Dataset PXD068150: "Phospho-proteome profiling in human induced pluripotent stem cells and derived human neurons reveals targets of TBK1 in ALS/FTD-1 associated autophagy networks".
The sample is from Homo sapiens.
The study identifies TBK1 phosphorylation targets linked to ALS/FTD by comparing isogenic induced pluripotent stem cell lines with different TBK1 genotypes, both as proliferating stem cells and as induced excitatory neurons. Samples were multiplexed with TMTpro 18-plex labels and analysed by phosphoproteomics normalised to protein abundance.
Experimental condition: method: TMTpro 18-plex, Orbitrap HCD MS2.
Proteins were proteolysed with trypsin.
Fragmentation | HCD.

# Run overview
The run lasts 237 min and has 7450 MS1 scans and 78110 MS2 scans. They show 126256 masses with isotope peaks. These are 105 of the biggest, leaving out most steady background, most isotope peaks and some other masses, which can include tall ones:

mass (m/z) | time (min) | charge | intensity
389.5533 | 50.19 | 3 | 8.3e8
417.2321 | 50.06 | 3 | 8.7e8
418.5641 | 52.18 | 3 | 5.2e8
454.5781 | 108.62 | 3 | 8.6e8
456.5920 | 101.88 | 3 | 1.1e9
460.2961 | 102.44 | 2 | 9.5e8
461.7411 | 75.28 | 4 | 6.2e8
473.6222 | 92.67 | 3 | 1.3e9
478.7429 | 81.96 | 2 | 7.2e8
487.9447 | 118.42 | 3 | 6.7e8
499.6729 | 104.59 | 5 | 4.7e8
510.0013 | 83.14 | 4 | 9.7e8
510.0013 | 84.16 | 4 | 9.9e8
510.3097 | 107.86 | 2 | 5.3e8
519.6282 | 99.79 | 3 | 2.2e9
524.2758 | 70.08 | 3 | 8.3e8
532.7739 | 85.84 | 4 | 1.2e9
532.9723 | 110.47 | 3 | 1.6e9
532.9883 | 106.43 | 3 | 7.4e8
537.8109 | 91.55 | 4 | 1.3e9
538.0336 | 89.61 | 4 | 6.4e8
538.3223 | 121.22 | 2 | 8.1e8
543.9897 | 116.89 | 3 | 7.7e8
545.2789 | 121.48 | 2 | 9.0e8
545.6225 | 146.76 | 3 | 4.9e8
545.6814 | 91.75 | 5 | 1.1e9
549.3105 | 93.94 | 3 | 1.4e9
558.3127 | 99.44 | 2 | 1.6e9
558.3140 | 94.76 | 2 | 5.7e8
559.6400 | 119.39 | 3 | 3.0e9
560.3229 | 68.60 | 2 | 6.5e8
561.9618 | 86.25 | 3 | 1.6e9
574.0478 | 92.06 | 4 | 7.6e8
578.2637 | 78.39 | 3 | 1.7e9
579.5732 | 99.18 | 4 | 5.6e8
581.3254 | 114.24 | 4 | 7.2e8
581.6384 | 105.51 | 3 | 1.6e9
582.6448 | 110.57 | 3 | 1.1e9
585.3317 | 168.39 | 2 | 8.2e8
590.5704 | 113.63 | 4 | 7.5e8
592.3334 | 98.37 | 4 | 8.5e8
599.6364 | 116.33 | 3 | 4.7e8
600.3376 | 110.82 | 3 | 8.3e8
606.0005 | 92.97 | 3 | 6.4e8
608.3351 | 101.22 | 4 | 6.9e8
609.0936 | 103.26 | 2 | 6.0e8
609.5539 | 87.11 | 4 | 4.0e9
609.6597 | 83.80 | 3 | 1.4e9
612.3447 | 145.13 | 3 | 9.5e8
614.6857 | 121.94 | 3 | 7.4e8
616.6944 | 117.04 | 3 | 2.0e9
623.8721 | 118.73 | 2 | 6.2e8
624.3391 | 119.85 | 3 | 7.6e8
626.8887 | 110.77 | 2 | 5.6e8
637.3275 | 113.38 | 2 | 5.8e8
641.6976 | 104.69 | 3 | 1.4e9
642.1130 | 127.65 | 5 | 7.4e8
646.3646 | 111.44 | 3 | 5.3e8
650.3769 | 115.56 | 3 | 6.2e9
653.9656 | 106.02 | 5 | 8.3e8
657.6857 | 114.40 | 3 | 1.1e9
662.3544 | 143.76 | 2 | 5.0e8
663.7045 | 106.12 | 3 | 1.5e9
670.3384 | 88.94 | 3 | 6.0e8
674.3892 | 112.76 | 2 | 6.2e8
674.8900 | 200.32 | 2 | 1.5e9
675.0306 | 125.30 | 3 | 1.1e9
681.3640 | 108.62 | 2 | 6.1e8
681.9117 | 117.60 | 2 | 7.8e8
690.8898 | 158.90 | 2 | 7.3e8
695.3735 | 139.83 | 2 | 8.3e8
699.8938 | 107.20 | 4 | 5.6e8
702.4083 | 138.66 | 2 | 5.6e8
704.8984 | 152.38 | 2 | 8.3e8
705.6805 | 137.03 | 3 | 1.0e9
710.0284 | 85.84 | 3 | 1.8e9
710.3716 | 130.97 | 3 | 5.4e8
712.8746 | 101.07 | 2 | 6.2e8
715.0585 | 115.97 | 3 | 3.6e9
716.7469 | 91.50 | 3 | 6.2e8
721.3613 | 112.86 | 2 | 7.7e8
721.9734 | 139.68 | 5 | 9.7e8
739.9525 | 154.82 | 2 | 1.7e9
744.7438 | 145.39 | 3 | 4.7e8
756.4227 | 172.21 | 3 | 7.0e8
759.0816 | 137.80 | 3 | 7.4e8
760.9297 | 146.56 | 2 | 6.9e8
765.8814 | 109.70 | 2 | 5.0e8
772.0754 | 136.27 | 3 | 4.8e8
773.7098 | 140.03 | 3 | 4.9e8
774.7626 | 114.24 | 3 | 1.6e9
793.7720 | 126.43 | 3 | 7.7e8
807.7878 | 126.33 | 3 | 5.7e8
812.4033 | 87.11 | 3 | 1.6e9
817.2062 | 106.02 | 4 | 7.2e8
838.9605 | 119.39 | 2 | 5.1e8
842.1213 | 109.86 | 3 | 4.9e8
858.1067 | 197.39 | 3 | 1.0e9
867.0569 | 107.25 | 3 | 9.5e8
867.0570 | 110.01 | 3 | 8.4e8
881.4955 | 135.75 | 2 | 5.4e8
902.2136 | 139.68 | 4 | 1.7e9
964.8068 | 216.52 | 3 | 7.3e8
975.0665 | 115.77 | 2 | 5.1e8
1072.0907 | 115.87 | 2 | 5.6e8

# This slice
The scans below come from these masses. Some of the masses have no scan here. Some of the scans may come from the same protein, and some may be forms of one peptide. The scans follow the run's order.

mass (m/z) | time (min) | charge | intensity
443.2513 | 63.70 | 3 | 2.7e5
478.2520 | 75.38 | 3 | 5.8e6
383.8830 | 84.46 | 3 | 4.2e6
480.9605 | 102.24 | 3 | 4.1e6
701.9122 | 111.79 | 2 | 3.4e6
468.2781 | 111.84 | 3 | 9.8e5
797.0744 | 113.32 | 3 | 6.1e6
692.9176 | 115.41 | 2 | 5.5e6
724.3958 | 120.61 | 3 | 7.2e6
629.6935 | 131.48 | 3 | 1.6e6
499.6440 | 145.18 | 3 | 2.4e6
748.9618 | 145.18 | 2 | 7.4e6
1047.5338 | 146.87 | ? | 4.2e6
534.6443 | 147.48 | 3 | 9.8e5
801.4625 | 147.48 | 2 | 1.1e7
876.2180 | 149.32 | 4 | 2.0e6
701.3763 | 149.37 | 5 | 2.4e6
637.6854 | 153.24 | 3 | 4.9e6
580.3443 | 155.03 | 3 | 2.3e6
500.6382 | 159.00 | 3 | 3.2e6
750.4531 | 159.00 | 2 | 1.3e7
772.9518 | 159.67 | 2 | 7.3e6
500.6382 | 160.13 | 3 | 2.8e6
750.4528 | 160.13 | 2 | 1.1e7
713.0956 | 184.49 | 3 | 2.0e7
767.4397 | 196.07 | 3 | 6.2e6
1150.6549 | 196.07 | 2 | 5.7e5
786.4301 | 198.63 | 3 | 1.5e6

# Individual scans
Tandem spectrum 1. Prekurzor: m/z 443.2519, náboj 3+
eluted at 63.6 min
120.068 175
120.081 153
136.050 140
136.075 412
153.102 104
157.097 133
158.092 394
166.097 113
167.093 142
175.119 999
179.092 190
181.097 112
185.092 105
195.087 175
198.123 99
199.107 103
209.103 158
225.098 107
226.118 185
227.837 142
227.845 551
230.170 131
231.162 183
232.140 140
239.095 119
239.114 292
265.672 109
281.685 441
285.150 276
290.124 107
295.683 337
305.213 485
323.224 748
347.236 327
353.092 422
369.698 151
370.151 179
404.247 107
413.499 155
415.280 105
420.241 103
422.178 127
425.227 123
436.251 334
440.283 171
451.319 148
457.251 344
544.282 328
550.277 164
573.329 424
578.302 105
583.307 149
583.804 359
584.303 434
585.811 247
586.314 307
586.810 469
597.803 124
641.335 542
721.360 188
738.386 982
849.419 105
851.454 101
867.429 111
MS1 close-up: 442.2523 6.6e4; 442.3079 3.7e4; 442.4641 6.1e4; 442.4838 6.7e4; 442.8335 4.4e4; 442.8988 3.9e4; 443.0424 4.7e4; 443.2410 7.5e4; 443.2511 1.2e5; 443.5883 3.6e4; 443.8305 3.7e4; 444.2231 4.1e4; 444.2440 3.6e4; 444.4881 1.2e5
Top candidate: [TMTpro]-REPPSPQGR (firm)
Source protein: MAP kinase-activating death domain protein (MADD, Q8WXG6)
Assignments:
mz,ion
158.092,y(1)-NH3
175.119,y(1)
231.162,b(1)²⁺
232.140,y(2)
295.683,b(2)²⁺
305.213,cleaved tag
369.698,y(7)²⁺
436.251,b(5)²⁺
457.251,y(4)
544.282,y(5)
573.329,b(2)-NH3
641.335,y(6)
721.360,y(7)-NH3
738.386,y(7)
849.419,y(8)-H2O
867.429,y(8)

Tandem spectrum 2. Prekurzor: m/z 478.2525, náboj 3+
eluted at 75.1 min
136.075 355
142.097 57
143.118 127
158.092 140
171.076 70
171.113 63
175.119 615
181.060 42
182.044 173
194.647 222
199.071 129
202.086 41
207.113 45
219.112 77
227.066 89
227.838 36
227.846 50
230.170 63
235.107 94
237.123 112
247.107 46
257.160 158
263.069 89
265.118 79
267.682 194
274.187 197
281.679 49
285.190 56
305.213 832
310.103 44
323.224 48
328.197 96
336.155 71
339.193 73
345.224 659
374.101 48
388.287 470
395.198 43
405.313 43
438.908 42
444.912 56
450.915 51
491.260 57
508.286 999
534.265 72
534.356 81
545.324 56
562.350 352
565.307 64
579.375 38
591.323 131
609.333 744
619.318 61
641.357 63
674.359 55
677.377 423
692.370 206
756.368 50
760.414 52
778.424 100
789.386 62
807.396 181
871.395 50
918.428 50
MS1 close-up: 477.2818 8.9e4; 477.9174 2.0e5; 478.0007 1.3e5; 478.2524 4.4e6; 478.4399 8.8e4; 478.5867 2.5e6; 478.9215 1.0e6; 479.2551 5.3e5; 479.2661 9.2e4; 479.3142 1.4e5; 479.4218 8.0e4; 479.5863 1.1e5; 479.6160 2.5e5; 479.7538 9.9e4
Top candidate: K[TMTpro]EDM[Oxidation]TYAVR (fair); or [TMTpro]-KEDM[Oxidation]TYAVR (speculative)
Source protein: Serine/arginine-rich splicing factor 1 (SRSF1, Q07955)
Assignments, taking the likeliest candidate:
mz,ion
136.075,Imm-Y
143.118,int(AV-CO)
158.092,y(1)-NH3
171.113,int(AV)
175.119,y(1)
207.113,int(YA-CO)
235.107,int(YA)
237.123,int(TY-CO)
247.107,int(TY-H2O)
257.160,y(2)-NH3
263.069,int(DM[Oxidation])
265.118,int(TY)
274.187,y(2)
281.679,b(2)²⁺
305.213,cleaved tag
328.197,y(3)-NH3
336.155,int(TYA)
339.193,b(3)²⁺
345.224,y(3)
405.313,a(1)
491.260,y(4)-NH3
508.286,y(4)
534.356,a(2)
545.324,b(2)-NH3
562.350,b(2)
591.323,y(5)-H2O
609.333,y(5)
677.377,b(3)
692.370,y(6)-CH4SO
756.368,y(6)
760.414,b(4)-CH4SO
807.396,y(7)-CH4SO
871.395,y(7)

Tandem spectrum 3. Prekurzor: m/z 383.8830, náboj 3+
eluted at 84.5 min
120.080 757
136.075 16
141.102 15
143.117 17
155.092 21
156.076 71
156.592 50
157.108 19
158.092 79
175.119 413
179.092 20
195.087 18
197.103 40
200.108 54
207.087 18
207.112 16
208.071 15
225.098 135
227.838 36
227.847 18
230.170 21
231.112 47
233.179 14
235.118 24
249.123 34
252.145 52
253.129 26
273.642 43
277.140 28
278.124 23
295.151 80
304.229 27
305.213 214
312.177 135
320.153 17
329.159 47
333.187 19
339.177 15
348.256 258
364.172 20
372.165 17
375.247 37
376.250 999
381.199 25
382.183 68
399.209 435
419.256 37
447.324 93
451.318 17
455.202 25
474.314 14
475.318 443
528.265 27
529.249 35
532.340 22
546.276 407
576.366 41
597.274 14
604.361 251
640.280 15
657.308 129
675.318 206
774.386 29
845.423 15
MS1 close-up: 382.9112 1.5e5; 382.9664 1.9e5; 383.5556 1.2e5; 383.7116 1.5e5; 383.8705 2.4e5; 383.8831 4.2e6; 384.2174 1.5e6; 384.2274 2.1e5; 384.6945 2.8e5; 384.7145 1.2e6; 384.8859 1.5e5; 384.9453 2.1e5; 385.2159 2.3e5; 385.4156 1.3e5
Top candidate: [TMTpro]-AVEFSHR (firm)
Source protein: rRNA 2'-O-methyltransferase fibrillarin (FBL, P22087) (or a close relative)
Assignments:
mz,ion
120.080,Imm-F
156.592,y(2)²⁺
157.108,y(1)-H2O
158.092,y(1)-NH3
175.119,y(1)
197.103,int(SH-CO)
200.108,y(3)²⁺
207.087,int(SH-H2O)
225.098,int(SH)
273.642,y(4)²⁺
295.151,y(2)-NH3
305.213,cleaved tag
312.177,y(2)
329.159,y(5)-H2O²⁺
348.256,a(1)
372.165,int(FSH)
376.250,b(1)
381.199,y(3)-H2O
382.183,y(3)-NH3
399.209,y(3)
447.324,a(2)
475.318,b(2)
528.265,y(4)-H2O
529.249,y(4)-NH3
546.276,y(4)
576.366,a(3)
604.361,b(3)
657.308,y(5)-H2O
675.318,y(5)
774.386,y(6)

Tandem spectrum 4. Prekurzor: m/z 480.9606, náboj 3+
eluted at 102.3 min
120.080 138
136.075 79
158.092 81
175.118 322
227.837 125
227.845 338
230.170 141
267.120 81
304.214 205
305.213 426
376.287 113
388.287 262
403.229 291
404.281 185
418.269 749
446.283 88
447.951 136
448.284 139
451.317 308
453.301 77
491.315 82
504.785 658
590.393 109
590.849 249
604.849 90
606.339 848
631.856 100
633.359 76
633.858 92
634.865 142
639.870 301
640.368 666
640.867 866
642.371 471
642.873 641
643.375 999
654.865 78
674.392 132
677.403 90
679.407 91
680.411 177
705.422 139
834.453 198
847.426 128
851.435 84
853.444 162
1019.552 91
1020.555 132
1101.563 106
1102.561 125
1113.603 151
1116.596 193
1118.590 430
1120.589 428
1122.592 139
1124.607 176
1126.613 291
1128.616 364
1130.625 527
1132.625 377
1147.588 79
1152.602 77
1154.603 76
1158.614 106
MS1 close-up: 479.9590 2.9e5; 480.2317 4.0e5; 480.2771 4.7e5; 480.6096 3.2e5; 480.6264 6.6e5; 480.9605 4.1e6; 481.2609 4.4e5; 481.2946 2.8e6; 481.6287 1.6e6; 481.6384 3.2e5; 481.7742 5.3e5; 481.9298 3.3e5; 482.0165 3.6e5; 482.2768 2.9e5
Top candidate: [TMTpro]-VSDLDRK[TMTpro] (firm)
Source protein: Laminin subunit gamma-1 (LAMC1, P11047)
Assignments:
mz,ion
304.214,y(2)²⁺
305.213,cleaved tag
376.287,a(1)
404.281,b(1)
418.269,y(4)²⁺
451.317,y(1)
491.315,b(2)
590.393,y(2)-NH3
606.339,b(3)
705.422,y(3)-NH3
834.453,b(5)
1020.555,y(6)-NH3

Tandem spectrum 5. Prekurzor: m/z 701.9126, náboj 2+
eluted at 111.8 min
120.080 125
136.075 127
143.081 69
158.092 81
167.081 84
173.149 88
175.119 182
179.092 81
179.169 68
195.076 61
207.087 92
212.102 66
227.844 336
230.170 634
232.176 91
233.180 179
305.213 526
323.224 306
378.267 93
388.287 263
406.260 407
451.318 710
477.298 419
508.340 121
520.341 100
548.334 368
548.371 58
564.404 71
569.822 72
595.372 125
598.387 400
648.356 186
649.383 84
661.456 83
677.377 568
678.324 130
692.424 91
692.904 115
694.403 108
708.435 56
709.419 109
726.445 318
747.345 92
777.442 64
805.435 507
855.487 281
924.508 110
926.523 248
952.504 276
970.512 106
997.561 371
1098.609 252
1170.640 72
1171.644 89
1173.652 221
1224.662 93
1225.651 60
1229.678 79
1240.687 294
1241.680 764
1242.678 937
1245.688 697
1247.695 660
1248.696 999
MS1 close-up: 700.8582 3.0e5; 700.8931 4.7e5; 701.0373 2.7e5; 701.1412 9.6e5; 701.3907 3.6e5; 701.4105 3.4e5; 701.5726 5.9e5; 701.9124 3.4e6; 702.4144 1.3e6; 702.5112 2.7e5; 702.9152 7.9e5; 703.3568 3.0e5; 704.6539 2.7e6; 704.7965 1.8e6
Top candidate: [TMTpro]-TAAEQFK[TMTpro] (firm)
Source protein: Spindle and kinetochore-associated protein 2 (SKA2, Q8WVK7)
Assignments:
mz,ion
120.080,Imm-F
305.213,cleaved tag
378.267,a(1)
406.260,b(1)
451.318,y(1)
477.298,b(2)
520.341,a(3)
548.334,b(3)
598.387,y(2)
649.383,a(4)
677.377,b(4)
692.904,prec-H2O²⁺
708.435,y(3)-H2O
709.419,y(3)-NH3
726.445,y(3)
777.442,a(5)
805.435,b(5)
855.487,y(4)
924.508,a(6)
926.523,y(5)
952.504,b(6)
997.561,y(6)

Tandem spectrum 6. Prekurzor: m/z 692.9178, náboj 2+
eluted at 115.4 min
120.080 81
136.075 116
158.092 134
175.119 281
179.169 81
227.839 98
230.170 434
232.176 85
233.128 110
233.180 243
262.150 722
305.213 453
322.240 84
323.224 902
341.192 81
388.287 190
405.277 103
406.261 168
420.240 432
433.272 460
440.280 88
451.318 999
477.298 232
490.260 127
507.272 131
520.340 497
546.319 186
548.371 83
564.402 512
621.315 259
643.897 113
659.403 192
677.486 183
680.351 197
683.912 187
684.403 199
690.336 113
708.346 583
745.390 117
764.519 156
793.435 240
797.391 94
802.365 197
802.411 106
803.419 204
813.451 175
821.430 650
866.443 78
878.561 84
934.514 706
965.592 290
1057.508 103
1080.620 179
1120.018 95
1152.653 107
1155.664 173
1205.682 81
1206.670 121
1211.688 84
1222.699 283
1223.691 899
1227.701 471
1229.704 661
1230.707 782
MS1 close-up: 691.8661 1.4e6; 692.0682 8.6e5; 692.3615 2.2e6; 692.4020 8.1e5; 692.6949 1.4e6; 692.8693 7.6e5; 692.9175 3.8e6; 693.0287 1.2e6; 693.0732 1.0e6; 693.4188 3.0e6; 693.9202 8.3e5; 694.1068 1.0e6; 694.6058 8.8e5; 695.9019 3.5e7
Top candidate: [TMTpro]-DSNSIIK[TMTpro] (firm)
Source protein: Lymphoid-specific helicase (HELLS, Q9NRZ9)
Assignments:
mz,ion
305.213,cleaved tag
420.240,b(1)
451.318,y(1)
507.272,b(2)
564.402,y(2)
621.315,b(3)
677.486,y(3)
680.351,a(4)
683.912,prec-H2O²⁺
684.403,prec-NH3²⁺
690.336,b(4)-H2O
708.346,b(4)
764.519,y(4)
793.435,a(5)
803.419,b(5)-H2O
821.430,b(5)
878.561,y(5)
934.514,b(6)
965.592,y(6)

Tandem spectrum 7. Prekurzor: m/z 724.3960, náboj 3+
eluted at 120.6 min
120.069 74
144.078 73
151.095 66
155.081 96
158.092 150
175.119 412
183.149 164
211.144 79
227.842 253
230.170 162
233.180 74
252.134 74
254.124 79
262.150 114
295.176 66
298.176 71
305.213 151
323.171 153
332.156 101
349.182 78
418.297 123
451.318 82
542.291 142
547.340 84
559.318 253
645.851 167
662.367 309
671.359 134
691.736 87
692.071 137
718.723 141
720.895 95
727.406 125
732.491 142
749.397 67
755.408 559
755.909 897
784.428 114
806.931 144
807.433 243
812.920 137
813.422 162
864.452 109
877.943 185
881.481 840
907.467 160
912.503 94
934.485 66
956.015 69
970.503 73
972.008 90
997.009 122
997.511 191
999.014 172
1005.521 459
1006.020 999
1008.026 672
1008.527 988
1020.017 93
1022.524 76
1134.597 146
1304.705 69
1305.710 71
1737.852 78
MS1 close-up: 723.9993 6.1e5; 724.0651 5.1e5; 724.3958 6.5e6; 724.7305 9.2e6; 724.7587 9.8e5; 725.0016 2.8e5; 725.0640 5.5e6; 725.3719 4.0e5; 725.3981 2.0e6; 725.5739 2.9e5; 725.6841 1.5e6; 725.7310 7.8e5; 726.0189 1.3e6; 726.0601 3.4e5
Top candidate: [TMTpro]-IEDSTGLNRPGPAPLSSR (firm)
Source protein: Ribosome quality control complex subunit TCF25 (TCF25, Q9BQ70)
Assignments:
mz,ion
158.092,y(1)-NH3
175.119,y(1)
252.134,int(PGP)
262.150,y(2)
298.176,int(PLS)
305.213,cleaved tag
323.171,int(PGPA)
332.156,y(3)-NH3
349.182,y(3)
418.297,b(1)
542.291,y(5)-NH3
547.340,b(2)
559.318,y(5)
645.851,b(9)²⁺
662.367,b(3)
718.723,prec-NH3³⁺
727.406,y(7)
749.397,b(4)
755.408,y(15)²⁺
755.909,y(15)²⁺ iso1
784.428,y(8)
806.931,b(13)²⁺
807.433,b(13)²⁺ iso1
812.920,y(16)²⁺
813.422,y(16)²⁺ iso1
864.452,y(9)-NH3
881.481,y(9)
907.467,b(6)
1134.597,b(8)
1304.705,y(13)-NH3
1305.710,y(13)-NH3 iso1

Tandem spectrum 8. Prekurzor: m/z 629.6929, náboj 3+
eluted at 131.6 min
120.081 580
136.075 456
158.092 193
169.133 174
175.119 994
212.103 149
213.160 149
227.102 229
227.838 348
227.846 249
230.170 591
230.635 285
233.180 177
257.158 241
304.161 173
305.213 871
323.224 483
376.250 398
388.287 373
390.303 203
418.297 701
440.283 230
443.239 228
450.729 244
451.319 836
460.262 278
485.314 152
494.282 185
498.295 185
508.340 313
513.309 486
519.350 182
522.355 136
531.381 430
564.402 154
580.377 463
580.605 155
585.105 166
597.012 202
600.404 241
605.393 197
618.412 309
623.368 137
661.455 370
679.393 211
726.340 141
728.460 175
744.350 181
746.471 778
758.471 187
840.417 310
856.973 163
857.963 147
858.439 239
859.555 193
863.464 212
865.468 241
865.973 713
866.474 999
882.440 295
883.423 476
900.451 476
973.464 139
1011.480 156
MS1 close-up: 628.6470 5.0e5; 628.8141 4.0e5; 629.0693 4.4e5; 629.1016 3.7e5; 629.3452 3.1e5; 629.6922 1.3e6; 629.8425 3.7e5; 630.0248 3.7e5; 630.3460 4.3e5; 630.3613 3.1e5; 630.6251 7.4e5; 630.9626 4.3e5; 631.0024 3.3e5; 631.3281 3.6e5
Top candidate: [TMTpro]-LISQIQPEVDRER (firm)
Source protein: Lymphoid-specific helicase (HELLS, Q9NRZ9)
Assignments:
mz,ion
158.092,y(1)-NH3
175.119,y(1)
230.635,y(3)²⁺
304.161,y(2)
305.213,cleaved tag
390.303,a(1)
418.297,b(1)
443.239,y(3)-NH3
450.729,y(7)²⁺
460.262,y(3)
531.381,b(2)
600.404,b(3)-H2O
618.412,b(3)
726.340,int(PEVDRE)
728.460,b(4)-H2O
746.471,b(4)
856.973,b(12)²⁺
859.555,b(5)
882.440,y(7)-H2O
883.423,y(7)-NH3
900.451,y(7)
1011.480,y(8)-NH3

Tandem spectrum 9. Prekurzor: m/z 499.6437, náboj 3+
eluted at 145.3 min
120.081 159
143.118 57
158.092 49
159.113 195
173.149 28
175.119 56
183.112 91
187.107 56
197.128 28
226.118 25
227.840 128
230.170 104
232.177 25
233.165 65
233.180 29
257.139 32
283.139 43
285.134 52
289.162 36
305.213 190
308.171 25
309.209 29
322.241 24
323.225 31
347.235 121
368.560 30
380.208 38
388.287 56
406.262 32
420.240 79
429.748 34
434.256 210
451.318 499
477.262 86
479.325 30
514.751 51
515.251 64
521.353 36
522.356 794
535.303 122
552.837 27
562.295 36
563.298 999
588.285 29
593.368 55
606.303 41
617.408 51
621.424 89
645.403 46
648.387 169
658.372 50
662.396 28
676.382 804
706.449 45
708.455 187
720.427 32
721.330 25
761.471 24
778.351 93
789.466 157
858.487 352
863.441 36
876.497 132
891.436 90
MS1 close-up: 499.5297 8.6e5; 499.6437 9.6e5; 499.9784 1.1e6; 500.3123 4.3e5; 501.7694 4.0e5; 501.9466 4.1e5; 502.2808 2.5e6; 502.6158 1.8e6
Top candidate: [TMTpro]-EEILSVAK[TMTpro] (firm)
Source protein: Lymphoid-specific helicase (HELLS, Q9NRZ9)
Assignments:
mz,ion
159.113,int(SV-CO)
187.107,int(SV)
305.213,cleaved tag
406.262,a(1)
434.256,b(1)
451.318,y(1)
522.356,y(2)
535.303,a(2)
563.298,b(2)
621.424,y(3)
648.387,a(3)
658.372,b(3)-H2O
676.382,b(3)
708.455,y(4)
761.471,a(4)
789.466,b(4)
858.487,b(5)-H2O
876.497,b(5)

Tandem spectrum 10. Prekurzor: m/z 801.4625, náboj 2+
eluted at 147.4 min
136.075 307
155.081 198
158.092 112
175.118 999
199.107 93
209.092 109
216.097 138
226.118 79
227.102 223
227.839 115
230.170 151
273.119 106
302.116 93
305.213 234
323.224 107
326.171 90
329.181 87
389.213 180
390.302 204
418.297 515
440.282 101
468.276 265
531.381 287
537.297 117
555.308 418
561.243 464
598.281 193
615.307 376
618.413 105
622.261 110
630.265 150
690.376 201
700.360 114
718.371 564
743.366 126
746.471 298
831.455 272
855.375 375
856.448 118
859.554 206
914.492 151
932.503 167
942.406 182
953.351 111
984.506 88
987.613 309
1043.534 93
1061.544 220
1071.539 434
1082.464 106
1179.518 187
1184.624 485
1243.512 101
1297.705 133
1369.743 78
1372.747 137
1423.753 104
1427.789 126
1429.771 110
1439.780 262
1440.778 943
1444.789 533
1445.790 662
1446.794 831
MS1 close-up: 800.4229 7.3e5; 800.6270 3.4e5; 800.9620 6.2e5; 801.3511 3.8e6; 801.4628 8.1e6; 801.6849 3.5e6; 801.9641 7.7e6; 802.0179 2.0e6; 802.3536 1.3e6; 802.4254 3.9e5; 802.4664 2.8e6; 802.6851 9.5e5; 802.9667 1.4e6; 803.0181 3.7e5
Compared with scan 8, this peptide measures about 285.15 Da lighter. The peaks in common include scan 8's b(1), b(2), b(3), b(4), b(5) and y(1). Shifted by that mass: that scan's y(7) to 615.307 (y(5) here).
Top candidate: [TMTpro]-LISQIQPEVDR (firm)
Source protein: Lymphoid-specific helicase (HELLS, Q9NRZ9)
Assignments:
mz,ion
158.092,y(1)-NH3
175.118,y(1)
273.119,y(2)-NH3
305.213,cleaved tag
326.171,int(PEV)
329.181,int(ISQ)
389.213,y(3)
390.302,a(1)
418.297,b(1)
531.381,b(2)
598.281,y(5)-NH3
615.307,y(5)
618.413,b(3)
743.366,y(6)
746.471,b(4)
856.448,y(7)
859.554,b(5)
984.506,y(8)
987.613,b(6)
1071.539,y(9)
1184.624,y(10)

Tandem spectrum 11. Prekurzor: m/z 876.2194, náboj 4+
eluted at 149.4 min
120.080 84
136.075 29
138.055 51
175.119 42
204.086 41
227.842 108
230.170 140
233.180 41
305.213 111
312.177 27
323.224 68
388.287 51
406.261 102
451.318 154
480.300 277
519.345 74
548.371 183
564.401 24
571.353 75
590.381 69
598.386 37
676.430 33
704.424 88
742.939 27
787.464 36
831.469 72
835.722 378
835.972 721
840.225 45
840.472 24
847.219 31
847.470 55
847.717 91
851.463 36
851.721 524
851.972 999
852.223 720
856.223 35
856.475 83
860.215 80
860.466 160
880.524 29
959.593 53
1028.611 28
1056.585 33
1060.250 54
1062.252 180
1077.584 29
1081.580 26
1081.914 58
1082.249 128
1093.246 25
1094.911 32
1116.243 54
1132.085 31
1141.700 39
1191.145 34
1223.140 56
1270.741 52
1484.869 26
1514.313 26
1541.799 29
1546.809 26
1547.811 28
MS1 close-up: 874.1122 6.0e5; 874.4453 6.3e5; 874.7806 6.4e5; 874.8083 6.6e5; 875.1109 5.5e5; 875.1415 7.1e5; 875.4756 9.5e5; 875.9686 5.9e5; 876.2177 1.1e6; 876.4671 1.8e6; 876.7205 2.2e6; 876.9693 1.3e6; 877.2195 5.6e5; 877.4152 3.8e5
Top candidate: [TMTpro]-TIANM[Oxidation]FGSSEK[TMTpro]ETIELS[Phospho]PTGRPK[TMTpro] (firm)
Source protein: Lymphoid-specific helicase (HELLS, Q9NRZ9)
Assignments:
mz,ion
120.080,Imm-F
305.213,cleaved tag
406.261,b(1)
451.318,y(1)
480.300,y(6)²⁺
519.345,b(2)
548.371,y(2)
571.353,y(8)-H3PO4²⁺
590.381,b(3)
676.430,a(4)
704.424,b(4)
742.939,y(11)-H3PO4²⁺
787.464,b(5)-CH4SO
851.463,b(5)
851.721,prec-H3PO4⁴⁺
851.972,prec-H3PO4⁴⁺ iso1
852.223,prec-H3PO4⁴⁺ iso2
860.215,prec-CH4SO⁴⁺
860.466,prec-CH4SO⁴⁺ iso1
959.593,y(6)
1028.611,y(7)-H3PO4
1132.085,b(15)²⁺
1141.700,y(8)-H3PO4
1223.140,b(17)-H3PO4²⁺
1270.741,y(9)-H3PO4
1484.869,y(11)-H3PO4

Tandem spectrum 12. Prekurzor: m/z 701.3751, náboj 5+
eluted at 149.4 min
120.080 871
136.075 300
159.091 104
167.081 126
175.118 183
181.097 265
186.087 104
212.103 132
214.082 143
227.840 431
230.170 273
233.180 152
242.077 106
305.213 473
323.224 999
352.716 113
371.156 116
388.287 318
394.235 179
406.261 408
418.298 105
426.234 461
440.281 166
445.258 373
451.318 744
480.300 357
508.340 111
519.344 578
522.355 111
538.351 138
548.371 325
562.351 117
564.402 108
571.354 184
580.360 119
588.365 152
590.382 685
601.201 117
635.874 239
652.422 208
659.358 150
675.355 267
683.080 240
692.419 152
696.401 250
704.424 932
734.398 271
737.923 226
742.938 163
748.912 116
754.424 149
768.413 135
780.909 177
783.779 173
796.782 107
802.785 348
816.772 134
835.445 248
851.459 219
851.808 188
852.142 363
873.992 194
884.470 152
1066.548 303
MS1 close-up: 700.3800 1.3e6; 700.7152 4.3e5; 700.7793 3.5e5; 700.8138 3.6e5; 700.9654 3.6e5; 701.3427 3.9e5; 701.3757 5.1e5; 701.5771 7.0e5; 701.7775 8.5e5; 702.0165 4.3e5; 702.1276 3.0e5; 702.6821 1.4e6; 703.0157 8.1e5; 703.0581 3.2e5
Top candidate: [TMTpro]-TIANM[Oxidation]FGSSEK[TMTpro]ETIELS[Phospho]PTGRPK[TMTpro] with an M+1 precursor (firm)
Source protein: Lymphoid-specific helicase (HELLS, Q9NRZ9)
Assignments:
mz,ion
120.080,Imm-F
305.213,cleaved tag
406.261,b(1)
451.318,y(1)
480.300,y(6)²⁺
519.344,b(2)
548.371,y(2)
571.354,y(8)-H3PO4²⁺
590.382,b(3)
635.874,y(9)-H3PO4²⁺
692.419,y(10)-H3PO4²⁺
704.424,b(4)
742.938,y(11)-H3PO4²⁺
835.445,y(17)³⁺
851.459,b(5)
884.470,y(18)³⁺

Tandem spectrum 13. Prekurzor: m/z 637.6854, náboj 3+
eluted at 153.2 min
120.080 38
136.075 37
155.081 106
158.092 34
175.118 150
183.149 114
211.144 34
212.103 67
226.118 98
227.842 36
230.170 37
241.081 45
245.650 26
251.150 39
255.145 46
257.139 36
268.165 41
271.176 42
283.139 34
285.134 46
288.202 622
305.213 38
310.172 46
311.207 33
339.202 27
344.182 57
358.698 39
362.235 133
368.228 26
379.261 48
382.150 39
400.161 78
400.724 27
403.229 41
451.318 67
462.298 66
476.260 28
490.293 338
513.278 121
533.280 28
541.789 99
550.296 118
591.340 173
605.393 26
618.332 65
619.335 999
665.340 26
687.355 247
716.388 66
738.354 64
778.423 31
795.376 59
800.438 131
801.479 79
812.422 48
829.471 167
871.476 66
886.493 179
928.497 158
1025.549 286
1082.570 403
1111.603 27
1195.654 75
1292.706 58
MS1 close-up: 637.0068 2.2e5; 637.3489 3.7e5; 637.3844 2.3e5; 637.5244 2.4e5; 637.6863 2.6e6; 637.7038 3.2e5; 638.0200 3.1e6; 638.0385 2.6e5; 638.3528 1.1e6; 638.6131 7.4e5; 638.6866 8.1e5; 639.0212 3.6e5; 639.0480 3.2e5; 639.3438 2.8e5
Top candidate: [TMTpro]-GQEPLGPGALHFDLR (firm)
Source protein: Ribosome quality control complex subunit TCF25 (TCF25, Q9BQ70)
Assignments:
mz,ion
120.080,Imm-F
155.081,int(GP)
158.092,y(1)-NH3
175.118,y(1)
183.149,int(PL-CO)
211.144,int(PL)
212.103,int(GPG)
226.118,int(PGA)
251.150,int(LH)
257.139,int(HF-CO)
268.165,int(PLG)
271.176,y(2)-NH3
283.139,int(GPGA)
285.134,int(HF)
288.202,y(2)
305.213,cleaved tag
339.202,int(PGAL)
344.182,y(5)²⁺
362.235,b(1)
400.161,int(HFD)
400.724,y(6)²⁺
403.229,y(3)
462.298,a(2)
476.260,int(PGALH)
490.293,b(2)
513.278,y(9)²⁺
541.789,y(10)²⁺
550.296,y(4)
591.340,a(3)
619.335,b(3)
687.355,y(5)
716.388,b(4)
800.438,y(6)
801.479,a(5)
812.422,b(13)²⁺
829.471,b(5)
871.476,y(7)
886.493,b(6)
928.497,y(8)
1025.549,y(9)
1082.570,y(10)
1111.603,b(9)
1195.654,y(11)
1292.706,y(12)

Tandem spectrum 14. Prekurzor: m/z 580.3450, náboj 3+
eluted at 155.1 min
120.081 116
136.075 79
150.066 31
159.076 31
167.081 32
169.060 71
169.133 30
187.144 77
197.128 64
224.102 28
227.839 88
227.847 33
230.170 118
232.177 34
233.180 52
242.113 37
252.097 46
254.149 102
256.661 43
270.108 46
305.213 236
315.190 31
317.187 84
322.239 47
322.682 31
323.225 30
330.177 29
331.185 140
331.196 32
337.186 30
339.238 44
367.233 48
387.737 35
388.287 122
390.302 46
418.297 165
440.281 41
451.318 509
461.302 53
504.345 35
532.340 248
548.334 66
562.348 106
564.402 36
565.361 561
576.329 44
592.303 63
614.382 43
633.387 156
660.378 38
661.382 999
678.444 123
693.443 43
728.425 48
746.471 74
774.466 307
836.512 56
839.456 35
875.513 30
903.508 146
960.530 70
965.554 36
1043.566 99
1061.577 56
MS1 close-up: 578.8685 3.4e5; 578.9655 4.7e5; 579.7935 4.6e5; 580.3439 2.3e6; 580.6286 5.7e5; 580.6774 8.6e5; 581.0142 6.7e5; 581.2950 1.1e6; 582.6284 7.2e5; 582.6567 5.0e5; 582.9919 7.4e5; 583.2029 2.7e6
Top candidate: [TMTpro]-LNEIEGTLNK[TMTpro] (firm)
Source protein: Laminin subunit gamma-1 (LAMC1, P11047)
Assignments:
mz,ion
159.076,int(GT)
305.213,cleaved tag
390.302,a(1)
418.297,b(1)
451.318,y(1)
504.345,a(2)
532.340,b(2)
548.334,y(2)-NH3
565.361,y(2)
633.387,a(3)
661.382,b(3)
678.444,y(3)
746.471,a(4)
774.466,b(4)
836.512,y(5)
875.513,a(5)
903.508,b(5)
960.530,b(6)
965.554,y(6)
1043.566,b(7)-H2O
1061.577,b(7)

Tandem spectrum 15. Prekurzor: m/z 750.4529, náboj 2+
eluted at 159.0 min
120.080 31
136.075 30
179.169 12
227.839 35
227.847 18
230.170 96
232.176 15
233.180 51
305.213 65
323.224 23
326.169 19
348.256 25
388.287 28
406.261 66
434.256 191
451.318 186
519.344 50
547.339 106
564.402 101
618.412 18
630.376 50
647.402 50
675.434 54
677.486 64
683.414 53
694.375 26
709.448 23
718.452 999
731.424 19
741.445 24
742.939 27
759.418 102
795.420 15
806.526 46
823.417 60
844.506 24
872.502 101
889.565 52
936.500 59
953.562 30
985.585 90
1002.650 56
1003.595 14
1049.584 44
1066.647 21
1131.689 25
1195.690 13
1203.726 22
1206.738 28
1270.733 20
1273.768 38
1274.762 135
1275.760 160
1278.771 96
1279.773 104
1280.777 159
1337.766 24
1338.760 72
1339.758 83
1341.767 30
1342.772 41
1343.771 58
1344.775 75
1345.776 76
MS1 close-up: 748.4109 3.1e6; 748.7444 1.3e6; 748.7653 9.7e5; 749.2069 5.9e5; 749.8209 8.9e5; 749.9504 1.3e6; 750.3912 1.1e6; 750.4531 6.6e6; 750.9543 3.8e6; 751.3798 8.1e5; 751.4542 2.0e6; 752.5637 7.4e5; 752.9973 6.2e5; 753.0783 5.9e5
Top candidate: [TMTpro]-ELM[Oxidation]ELLK[TMTpro] (firm)
Source protein: Lymphoid-specific helicase (HELLS, Q9NRZ9)
Assignments:
mz,ion
305.213,cleaved tag
406.261,a(1)
434.256,b(1)
451.318,y(1)
519.344,a(2)
547.339,b(2)
564.402,y(2)
630.376,b(3)-CH4SO
677.486,y(3)
694.375,b(3)
718.452,prec-CH4SO²⁺
741.445,prec-H2O²⁺
759.418,b(4)-CH4SO
795.420,a(4)
806.526,y(4)
823.417,b(4)
872.502,b(5)-CH4SO
889.565,y(5)-CH4SO
936.500,b(5)
953.562,y(5)
985.585,b(6)-CH4SO
1002.650,y(6)-CH4SO
1049.584,b(6)
1066.647,y(6)

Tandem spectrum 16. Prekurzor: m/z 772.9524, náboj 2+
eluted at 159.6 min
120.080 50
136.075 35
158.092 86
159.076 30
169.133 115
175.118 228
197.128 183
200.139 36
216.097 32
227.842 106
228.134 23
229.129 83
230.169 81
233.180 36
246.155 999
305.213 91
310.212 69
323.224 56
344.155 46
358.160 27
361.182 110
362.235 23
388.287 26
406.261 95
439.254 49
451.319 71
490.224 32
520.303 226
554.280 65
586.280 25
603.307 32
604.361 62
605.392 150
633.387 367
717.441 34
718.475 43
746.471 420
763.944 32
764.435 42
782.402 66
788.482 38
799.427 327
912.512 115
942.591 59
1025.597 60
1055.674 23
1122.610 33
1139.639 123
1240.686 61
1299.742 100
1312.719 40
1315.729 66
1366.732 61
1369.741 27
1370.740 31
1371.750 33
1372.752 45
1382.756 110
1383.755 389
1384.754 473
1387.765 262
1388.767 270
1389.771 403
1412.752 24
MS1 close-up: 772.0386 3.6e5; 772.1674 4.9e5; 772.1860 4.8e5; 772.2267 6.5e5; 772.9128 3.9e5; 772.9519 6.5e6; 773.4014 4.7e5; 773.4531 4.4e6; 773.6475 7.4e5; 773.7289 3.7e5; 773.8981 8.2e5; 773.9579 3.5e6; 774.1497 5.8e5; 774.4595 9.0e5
Top candidate: [TMTpro]-TNIIPVIEDAR (fair); or [TMTpro]-TNIIPVLEDAR (speculative)
Source protein: rRNA 2'-O-methyltransferase fibrillarin (FBL, P22087) (or a close relative)
Assignments, taking the likeliest candidate:
mz,ion
158.092,y(1)-NH3
169.133,int(PV-CO)
175.118,y(1)
197.128,int(PV)
200.139,int(NI-CO)
228.134,int(NI)
229.129,y(2)-NH3
246.155,y(2)
305.213,cleaved tag
310.212,int(IPV)
344.155,y(3)-NH3
358.160,int(IED)
361.182,y(3)
406.261,b(1)
439.254,int(PVIE)
490.224,y(4)
520.303,b(2)
554.280,int(PVIED)
586.280,y(5)-NH3
603.307,y(5)
605.392,a(3)
633.387,b(3)
718.475,a(4)
746.471,b(4)
763.944,prec-H2O²⁺
764.435,prec-NH3²⁺
782.402,y(7)-NH3
799.427,y(7)
912.512,y(8)
942.591,b(6)
1025.597,y(9)
1055.674,b(7)
1122.610,y(10)-NH3
1139.639,y(10)
1299.742,b(9)

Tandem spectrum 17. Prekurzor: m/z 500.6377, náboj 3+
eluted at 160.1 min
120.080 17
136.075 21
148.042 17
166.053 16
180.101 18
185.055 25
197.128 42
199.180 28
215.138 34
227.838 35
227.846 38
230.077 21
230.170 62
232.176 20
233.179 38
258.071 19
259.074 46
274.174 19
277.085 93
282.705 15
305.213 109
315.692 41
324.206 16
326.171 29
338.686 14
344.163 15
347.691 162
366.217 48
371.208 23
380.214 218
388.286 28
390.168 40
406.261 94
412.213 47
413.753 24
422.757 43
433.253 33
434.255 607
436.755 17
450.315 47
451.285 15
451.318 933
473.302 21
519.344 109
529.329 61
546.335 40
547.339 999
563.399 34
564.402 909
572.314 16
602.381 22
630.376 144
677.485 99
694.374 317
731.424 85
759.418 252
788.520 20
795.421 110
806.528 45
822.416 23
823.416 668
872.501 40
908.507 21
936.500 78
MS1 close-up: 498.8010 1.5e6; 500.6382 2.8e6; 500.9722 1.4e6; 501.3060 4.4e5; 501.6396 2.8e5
Same neutral mass as scan 15, at another charge. Recurring here: scan 15's b(2), b(3), b(4), b(5), y(1), y(2), y(3) and y(4).
Top candidate: [TMTpro]-ELM[Oxidation]ELLK[TMTpro] (firm)
Source protein: Lymphoid-specific helicase (HELLS, Q9NRZ9)
Assignments:
mz,ion
259.074,int(M[Oxidation]E-H2O)
277.085,int(M[Oxidation]E)
282.705,y(2)²⁺
305.213,cleaved tag
390.168,int(LM[Oxidation]E)
406.261,a(1)
434.255,b(1)
451.318,y(1)
519.344,a(2)
529.329,b(2)-H2O
547.339,b(2)
564.402,y(2)
630.376,b(3)-CH4SO
677.485,y(3)
694.374,b(3)
759.418,b(4)-CH4SO
788.520,y(4)-H2O
795.421,a(4)
806.528,y(4)
823.416,b(4)
872.501,b(5)-CH4SO
908.507,a(5)
936.500,b(5)

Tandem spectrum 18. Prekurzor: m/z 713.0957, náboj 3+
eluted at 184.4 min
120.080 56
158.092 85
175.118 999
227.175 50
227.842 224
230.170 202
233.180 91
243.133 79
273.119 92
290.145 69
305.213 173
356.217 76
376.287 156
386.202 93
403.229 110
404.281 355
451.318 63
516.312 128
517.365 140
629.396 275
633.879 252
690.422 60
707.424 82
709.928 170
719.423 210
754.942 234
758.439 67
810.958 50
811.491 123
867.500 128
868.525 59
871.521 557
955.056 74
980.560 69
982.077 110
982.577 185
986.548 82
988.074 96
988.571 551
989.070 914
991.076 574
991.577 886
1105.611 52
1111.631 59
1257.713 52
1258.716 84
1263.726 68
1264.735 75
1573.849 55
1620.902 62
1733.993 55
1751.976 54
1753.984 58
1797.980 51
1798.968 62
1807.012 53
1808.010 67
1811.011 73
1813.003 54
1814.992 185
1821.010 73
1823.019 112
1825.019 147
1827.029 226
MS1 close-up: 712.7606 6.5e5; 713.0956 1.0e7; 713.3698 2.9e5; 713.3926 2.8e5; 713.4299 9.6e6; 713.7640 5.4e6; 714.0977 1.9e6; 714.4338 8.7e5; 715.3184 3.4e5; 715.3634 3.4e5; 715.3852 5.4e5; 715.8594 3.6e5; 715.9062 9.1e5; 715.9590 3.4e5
Top candidate: [TMTpro]-VISDK[TMTpro]DLELLLDR (firm)
Source protein: Lymphoid-specific helicase (HELLS, Q9NRZ9)
Assignments:
mz,ion
158.092,y(1)-NH3
175.118,y(1)
227.175,int(LL)
243.133,int(LE)
273.119,y(2)-NH3
290.145,y(2)
305.213,cleaved tag
356.217,int(LEL)
376.287,a(1)
386.202,y(3)-NH3
403.229,y(3)
404.281,b(1)
516.312,y(4)
517.365,b(2)
629.396,y(5)
633.879,b(6)²⁺
690.422,b(7)²⁺
707.424,prec-NH3³⁺
709.928,y(9)²⁺
719.423,b(4)
754.942,b(8)²⁺
758.439,y(6)
810.958,y(11)²⁺
811.491,b(9)²⁺
867.500,y(12)²⁺
871.521,y(7)
982.077,b(12)²⁺
982.577,b(12)²⁺ iso1
986.548,y(8)
1620.902,y(11)
1733.993,y(12)

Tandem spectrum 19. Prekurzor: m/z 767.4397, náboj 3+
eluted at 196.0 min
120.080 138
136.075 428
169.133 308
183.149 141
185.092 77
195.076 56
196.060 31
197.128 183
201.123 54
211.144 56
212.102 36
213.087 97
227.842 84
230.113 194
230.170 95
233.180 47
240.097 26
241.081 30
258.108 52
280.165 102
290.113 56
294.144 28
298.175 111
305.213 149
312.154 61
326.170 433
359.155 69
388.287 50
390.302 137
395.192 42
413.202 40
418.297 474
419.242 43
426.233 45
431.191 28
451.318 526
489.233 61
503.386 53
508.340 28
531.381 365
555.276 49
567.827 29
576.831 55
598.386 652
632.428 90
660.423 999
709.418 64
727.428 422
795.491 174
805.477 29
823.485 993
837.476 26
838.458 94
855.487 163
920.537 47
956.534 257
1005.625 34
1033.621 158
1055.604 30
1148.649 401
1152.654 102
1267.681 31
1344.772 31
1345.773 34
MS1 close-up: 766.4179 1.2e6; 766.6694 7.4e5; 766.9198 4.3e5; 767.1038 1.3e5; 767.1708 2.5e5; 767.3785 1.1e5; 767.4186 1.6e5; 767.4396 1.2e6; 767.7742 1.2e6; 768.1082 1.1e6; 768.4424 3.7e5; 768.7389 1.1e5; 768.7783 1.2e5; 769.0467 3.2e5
Top candidate: [TMTpro]-LIEYPIDPVTQEFK[TMTpro] (firm)
Source protein: Lymphoid-specific helicase (HELLS, Q9NRZ9)
Assignments:
mz,ion
120.080,Imm-F
136.075,Imm-Y
169.133,int(PV-CO)
183.149,int(PI-CO)
185.092,int(DP-CO)
197.128,int(PV)
201.123,int(VT)
211.144,int(PI)
212.102,int(TQ-H2O)
213.087,int(DP)
230.113,int(TQ)
240.097,int(QE-H2O)
258.108,int(QE)
280.165,int(PVT-H2O)
298.175,int(PVT)
305.213,cleaved tag
312.154,int(DPV)
326.170,int(PID)
359.155,int(TQE)
390.302,a(1)
413.202,int(DPVT)
418.297,b(1)
419.242,y(4)-H2O²⁺
426.233,int(PVTQ)
451.318,y(1)
489.233,int(YPID)
503.386,a(2)
531.381,b(2)
555.276,int(PVTQE)
567.827,y(7)-H2O²⁺
576.831,y(7)²⁺
598.386,y(2)
632.428,a(3)
660.423,b(3)
709.418,y(3)-H2O
727.428,y(3)
795.491,a(4)
805.477,b(4)-H2O
823.485,b(4)
837.476,y(4)-H2O
838.458,y(4)-NH3
855.487,y(4)
920.537,b(5)
956.534,y(5)
1005.625,a(6)
1033.621,b(6)
1055.604,y(6)
1148.649,b(7)
1152.654,y(7)
1267.681,y(8)
1344.772,b(9)
1345.773,b(9) iso1

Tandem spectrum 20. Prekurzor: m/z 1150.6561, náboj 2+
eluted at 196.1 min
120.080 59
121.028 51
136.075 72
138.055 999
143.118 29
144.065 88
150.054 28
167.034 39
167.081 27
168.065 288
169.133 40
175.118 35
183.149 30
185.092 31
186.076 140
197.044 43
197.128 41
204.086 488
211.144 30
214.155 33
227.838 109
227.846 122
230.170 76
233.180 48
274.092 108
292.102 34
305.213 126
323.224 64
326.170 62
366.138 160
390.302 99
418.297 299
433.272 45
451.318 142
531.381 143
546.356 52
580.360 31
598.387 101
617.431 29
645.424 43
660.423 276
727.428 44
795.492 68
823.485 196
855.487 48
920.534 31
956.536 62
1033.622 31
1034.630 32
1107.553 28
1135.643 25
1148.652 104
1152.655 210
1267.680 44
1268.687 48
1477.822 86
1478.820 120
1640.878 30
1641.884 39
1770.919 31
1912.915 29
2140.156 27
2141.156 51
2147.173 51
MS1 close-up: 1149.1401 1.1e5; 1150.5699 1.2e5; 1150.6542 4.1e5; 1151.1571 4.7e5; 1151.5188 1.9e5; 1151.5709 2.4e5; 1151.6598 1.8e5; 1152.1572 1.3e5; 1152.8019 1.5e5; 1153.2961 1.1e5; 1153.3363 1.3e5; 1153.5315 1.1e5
The same neutral mass as scan 19, at another charge and at about the same time. The peaks in common include scan 19's b(7), y(1), y(2), y(3), y(4), y(5), y(7) and y(8).
Top candidate: [TMTpro]-LIEYPIDPVTQEFK[TMTpro] (firm)
Source protein: Lymphoid-specific helicase (HELLS, Q9NRZ9)
Assignments:
mz,ion
120.080,Imm-F
136.075,Imm-Y
305.213,cleaved tag
326.170,int(PID)
390.302,a(1)
418.297,b(1)
451.318,y(1)
531.381,b(2)
598.387,y(2)
660.423,b(3)
727.428,y(3)
795.492,a(4)
823.485,b(4)
855.487,y(4)
920.534,b(5)
956.536,y(5)
1033.622,b(6)
1034.630,b(6) iso1
1148.652,b(7)
1152.655,y(7)
1267.680,y(8)
1268.687,y(8) iso1
1477.822,y(10)
1478.820,y(10) iso1
1640.878,y(11)
1641.884,y(11) iso1

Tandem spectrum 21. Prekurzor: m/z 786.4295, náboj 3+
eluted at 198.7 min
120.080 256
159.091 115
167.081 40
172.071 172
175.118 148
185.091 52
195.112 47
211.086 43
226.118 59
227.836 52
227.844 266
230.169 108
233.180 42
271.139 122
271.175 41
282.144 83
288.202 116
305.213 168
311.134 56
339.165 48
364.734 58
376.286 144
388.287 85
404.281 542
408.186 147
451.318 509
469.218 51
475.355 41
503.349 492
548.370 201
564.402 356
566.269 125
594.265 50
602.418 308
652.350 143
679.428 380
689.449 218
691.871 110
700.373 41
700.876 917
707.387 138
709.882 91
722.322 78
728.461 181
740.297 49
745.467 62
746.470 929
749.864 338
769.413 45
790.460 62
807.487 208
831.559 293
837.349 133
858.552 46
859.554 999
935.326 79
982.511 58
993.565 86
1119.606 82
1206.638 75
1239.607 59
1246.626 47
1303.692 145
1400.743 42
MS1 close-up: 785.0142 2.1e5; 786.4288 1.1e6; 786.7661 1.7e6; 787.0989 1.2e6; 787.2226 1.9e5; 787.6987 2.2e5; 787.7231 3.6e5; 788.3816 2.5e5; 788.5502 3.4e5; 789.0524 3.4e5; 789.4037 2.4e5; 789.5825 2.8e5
Top candidate: [TMTpro]-VVVSGLPPSGS[Phospho]WQDLK[TMTpro] (fair); or [TMTpro]-VVVSGLPPS[Phospho]GSWQDLK[TMTpro] (speculative)
Source protein: Serine/arginine-rich splicing factor 1 (SRSF1, Q07955)
Assignments, taking the likeliest candidate:
mz,ion
159.091,Imm-W
167.081,int(PS-H2O)
185.091,int(PS)
195.112,int(PP)
282.144,int(PPS)
305.213,cleaved tag
339.165,int(PPSG)
376.286,a(1)
404.281,b(1)
451.318,y(1)
475.355,a(2)
503.349,b(2)
564.402,y(2)
602.418,b(3)
652.350,y(9)-H3PO4²⁺
679.428,y(3)
689.449,b(4)
700.876,y(10)-H3PO4²⁺
728.461,b(5)-H2O
746.470,b(5)
749.864,y(10)²⁺
790.460,y(4)-NH3
807.487,y(4)
831.559,a(6)
859.554,b(6)
993.565,y(5)
1119.606,y(7)-H3PO4
1206.638,y(8)-H3PO4
1303.692,y(9)-H3PO4
1400.743,y(10)-H3PO4

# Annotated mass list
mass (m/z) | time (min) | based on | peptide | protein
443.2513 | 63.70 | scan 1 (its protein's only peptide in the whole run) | [TMTpro]-REPPSPQGR | MADD (rests on one peptide)
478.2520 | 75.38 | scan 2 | K[TMTpro]EDM[Oxidation]TYAVR (site uncertain) | SRSF1
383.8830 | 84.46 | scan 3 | [TMTpro]-AVEFSHR | FBL (or a close relative)
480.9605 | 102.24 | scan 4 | [TMTpro]-VSDLDRK[TMTpro] | LAMC1
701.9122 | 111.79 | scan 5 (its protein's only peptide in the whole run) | [TMTpro]-TAAEQFK[TMTpro] | SKA2 (rests on one peptide)
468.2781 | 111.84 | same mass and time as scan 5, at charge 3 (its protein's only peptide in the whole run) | [TMTpro]-TAAEQFK[TMTpro] | SKA2 (rests on one peptide)
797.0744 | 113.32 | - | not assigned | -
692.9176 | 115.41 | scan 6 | [TMTpro]-DSNSIIK[TMTpro] | HELLS
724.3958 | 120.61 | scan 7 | [TMTpro]-IEDSTGLNRPGPAPLSSR | TCF25
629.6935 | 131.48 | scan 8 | [TMTpro]-LISQIQPEVDRER | HELLS
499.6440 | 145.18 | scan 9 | [TMTpro]-EEILSVAK[TMTpro] | HELLS
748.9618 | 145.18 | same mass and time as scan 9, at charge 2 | [TMTpro]-EEILSVAK[TMTpro] | HELLS
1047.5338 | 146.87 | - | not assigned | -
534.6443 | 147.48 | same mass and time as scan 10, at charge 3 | [TMTpro]-LISQIQPEVDR | HELLS
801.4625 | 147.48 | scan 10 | [TMTpro]-LISQIQPEVDR | HELLS
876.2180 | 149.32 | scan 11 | [TMTpro]-TIANM[Oxidation]FGSSEK[TMTpro]ETIELS[Phospho]PTGRPK[TMTpro] | HELLS
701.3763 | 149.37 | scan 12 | [TMTpro]-TIANM[Oxidation]FGSSEK[TMTpro]ETIELS[Phospho]PTGRPK[TMTpro] with an M+1 precursor | HELLS
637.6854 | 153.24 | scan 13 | [TMTpro]-GQEPLGPGALHFDLR | TCF25
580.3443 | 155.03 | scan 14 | [TMTpro]-LNEIEGTLNK[TMTpro] | LAMC1
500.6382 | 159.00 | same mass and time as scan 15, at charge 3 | [TMTpro]-ELM[Oxidation]ELLK[TMTpro] | HELLS
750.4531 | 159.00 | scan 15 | [TMTpro]-ELM[Oxidation]ELLK[TMTpro] | HELLS
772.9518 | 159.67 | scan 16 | [TMTpro]-TNIIPVIEDAR (I or L uncertain) | FBL (or a close relative)
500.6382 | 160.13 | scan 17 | [TMTpro]-ELM[Oxidation]ELLK[TMTpro] | HELLS
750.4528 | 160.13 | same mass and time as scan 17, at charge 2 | [TMTpro]-ELM[Oxidation]ELLK[TMTpro] | HELLS
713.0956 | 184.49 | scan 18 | [TMTpro]-VISDK[TMTpro]DLELLLDR | HELLS
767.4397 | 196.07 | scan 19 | [TMTpro]-LIEYPIDPVTQEFK[TMTpro] | HELLS
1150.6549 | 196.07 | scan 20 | [TMTpro]-LIEYPIDPVTQEFK[TMTpro] | HELLS
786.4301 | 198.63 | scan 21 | [TMTpro]-VVVSGLPPSGS[Phospho]WQDLK[TMTpro] (site uncertain) | SRSF1

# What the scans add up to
- Scans 2 and 21: 2 peptides of Serine/arginine-rich splicing factor 1 (SRSF1, Q07955). These scans cover residues 123-138 and 165-173 of its 248 residues.
- Scans 3 and 16: 2 peptides of rRNA 2'-O-methyltransferase fibrillarin (FBL, P22087). These scans cover residues 189-195 and 208-218 of its 321 residues. Each could also come from a close relative.
- Scans 4 and 14: 2 peptides of Laminin subunit gamma-1 (LAMC1, P11047). These scans cover residues 1535-1544 and 1551-1557 of its 1609 residues.
- Scans 6, 8, 9, 10, 11, 12, 15, 17, 18, 19 and 20: 8 peptides of Lymphoid-specific helicase (HELLS, Q9NRZ9). These scans cover residues 145-152, 178-184, 487-509, 531-543, 576-589, 770-776 and 791-803 of its 838 residues.
- Scans 7 and 13: 2 peptides of Ribosome quality control complex subunit TCF25 (TCF25, Q9BQ70). These scans cover residues 15-29 and 157-174 of its 676 residues.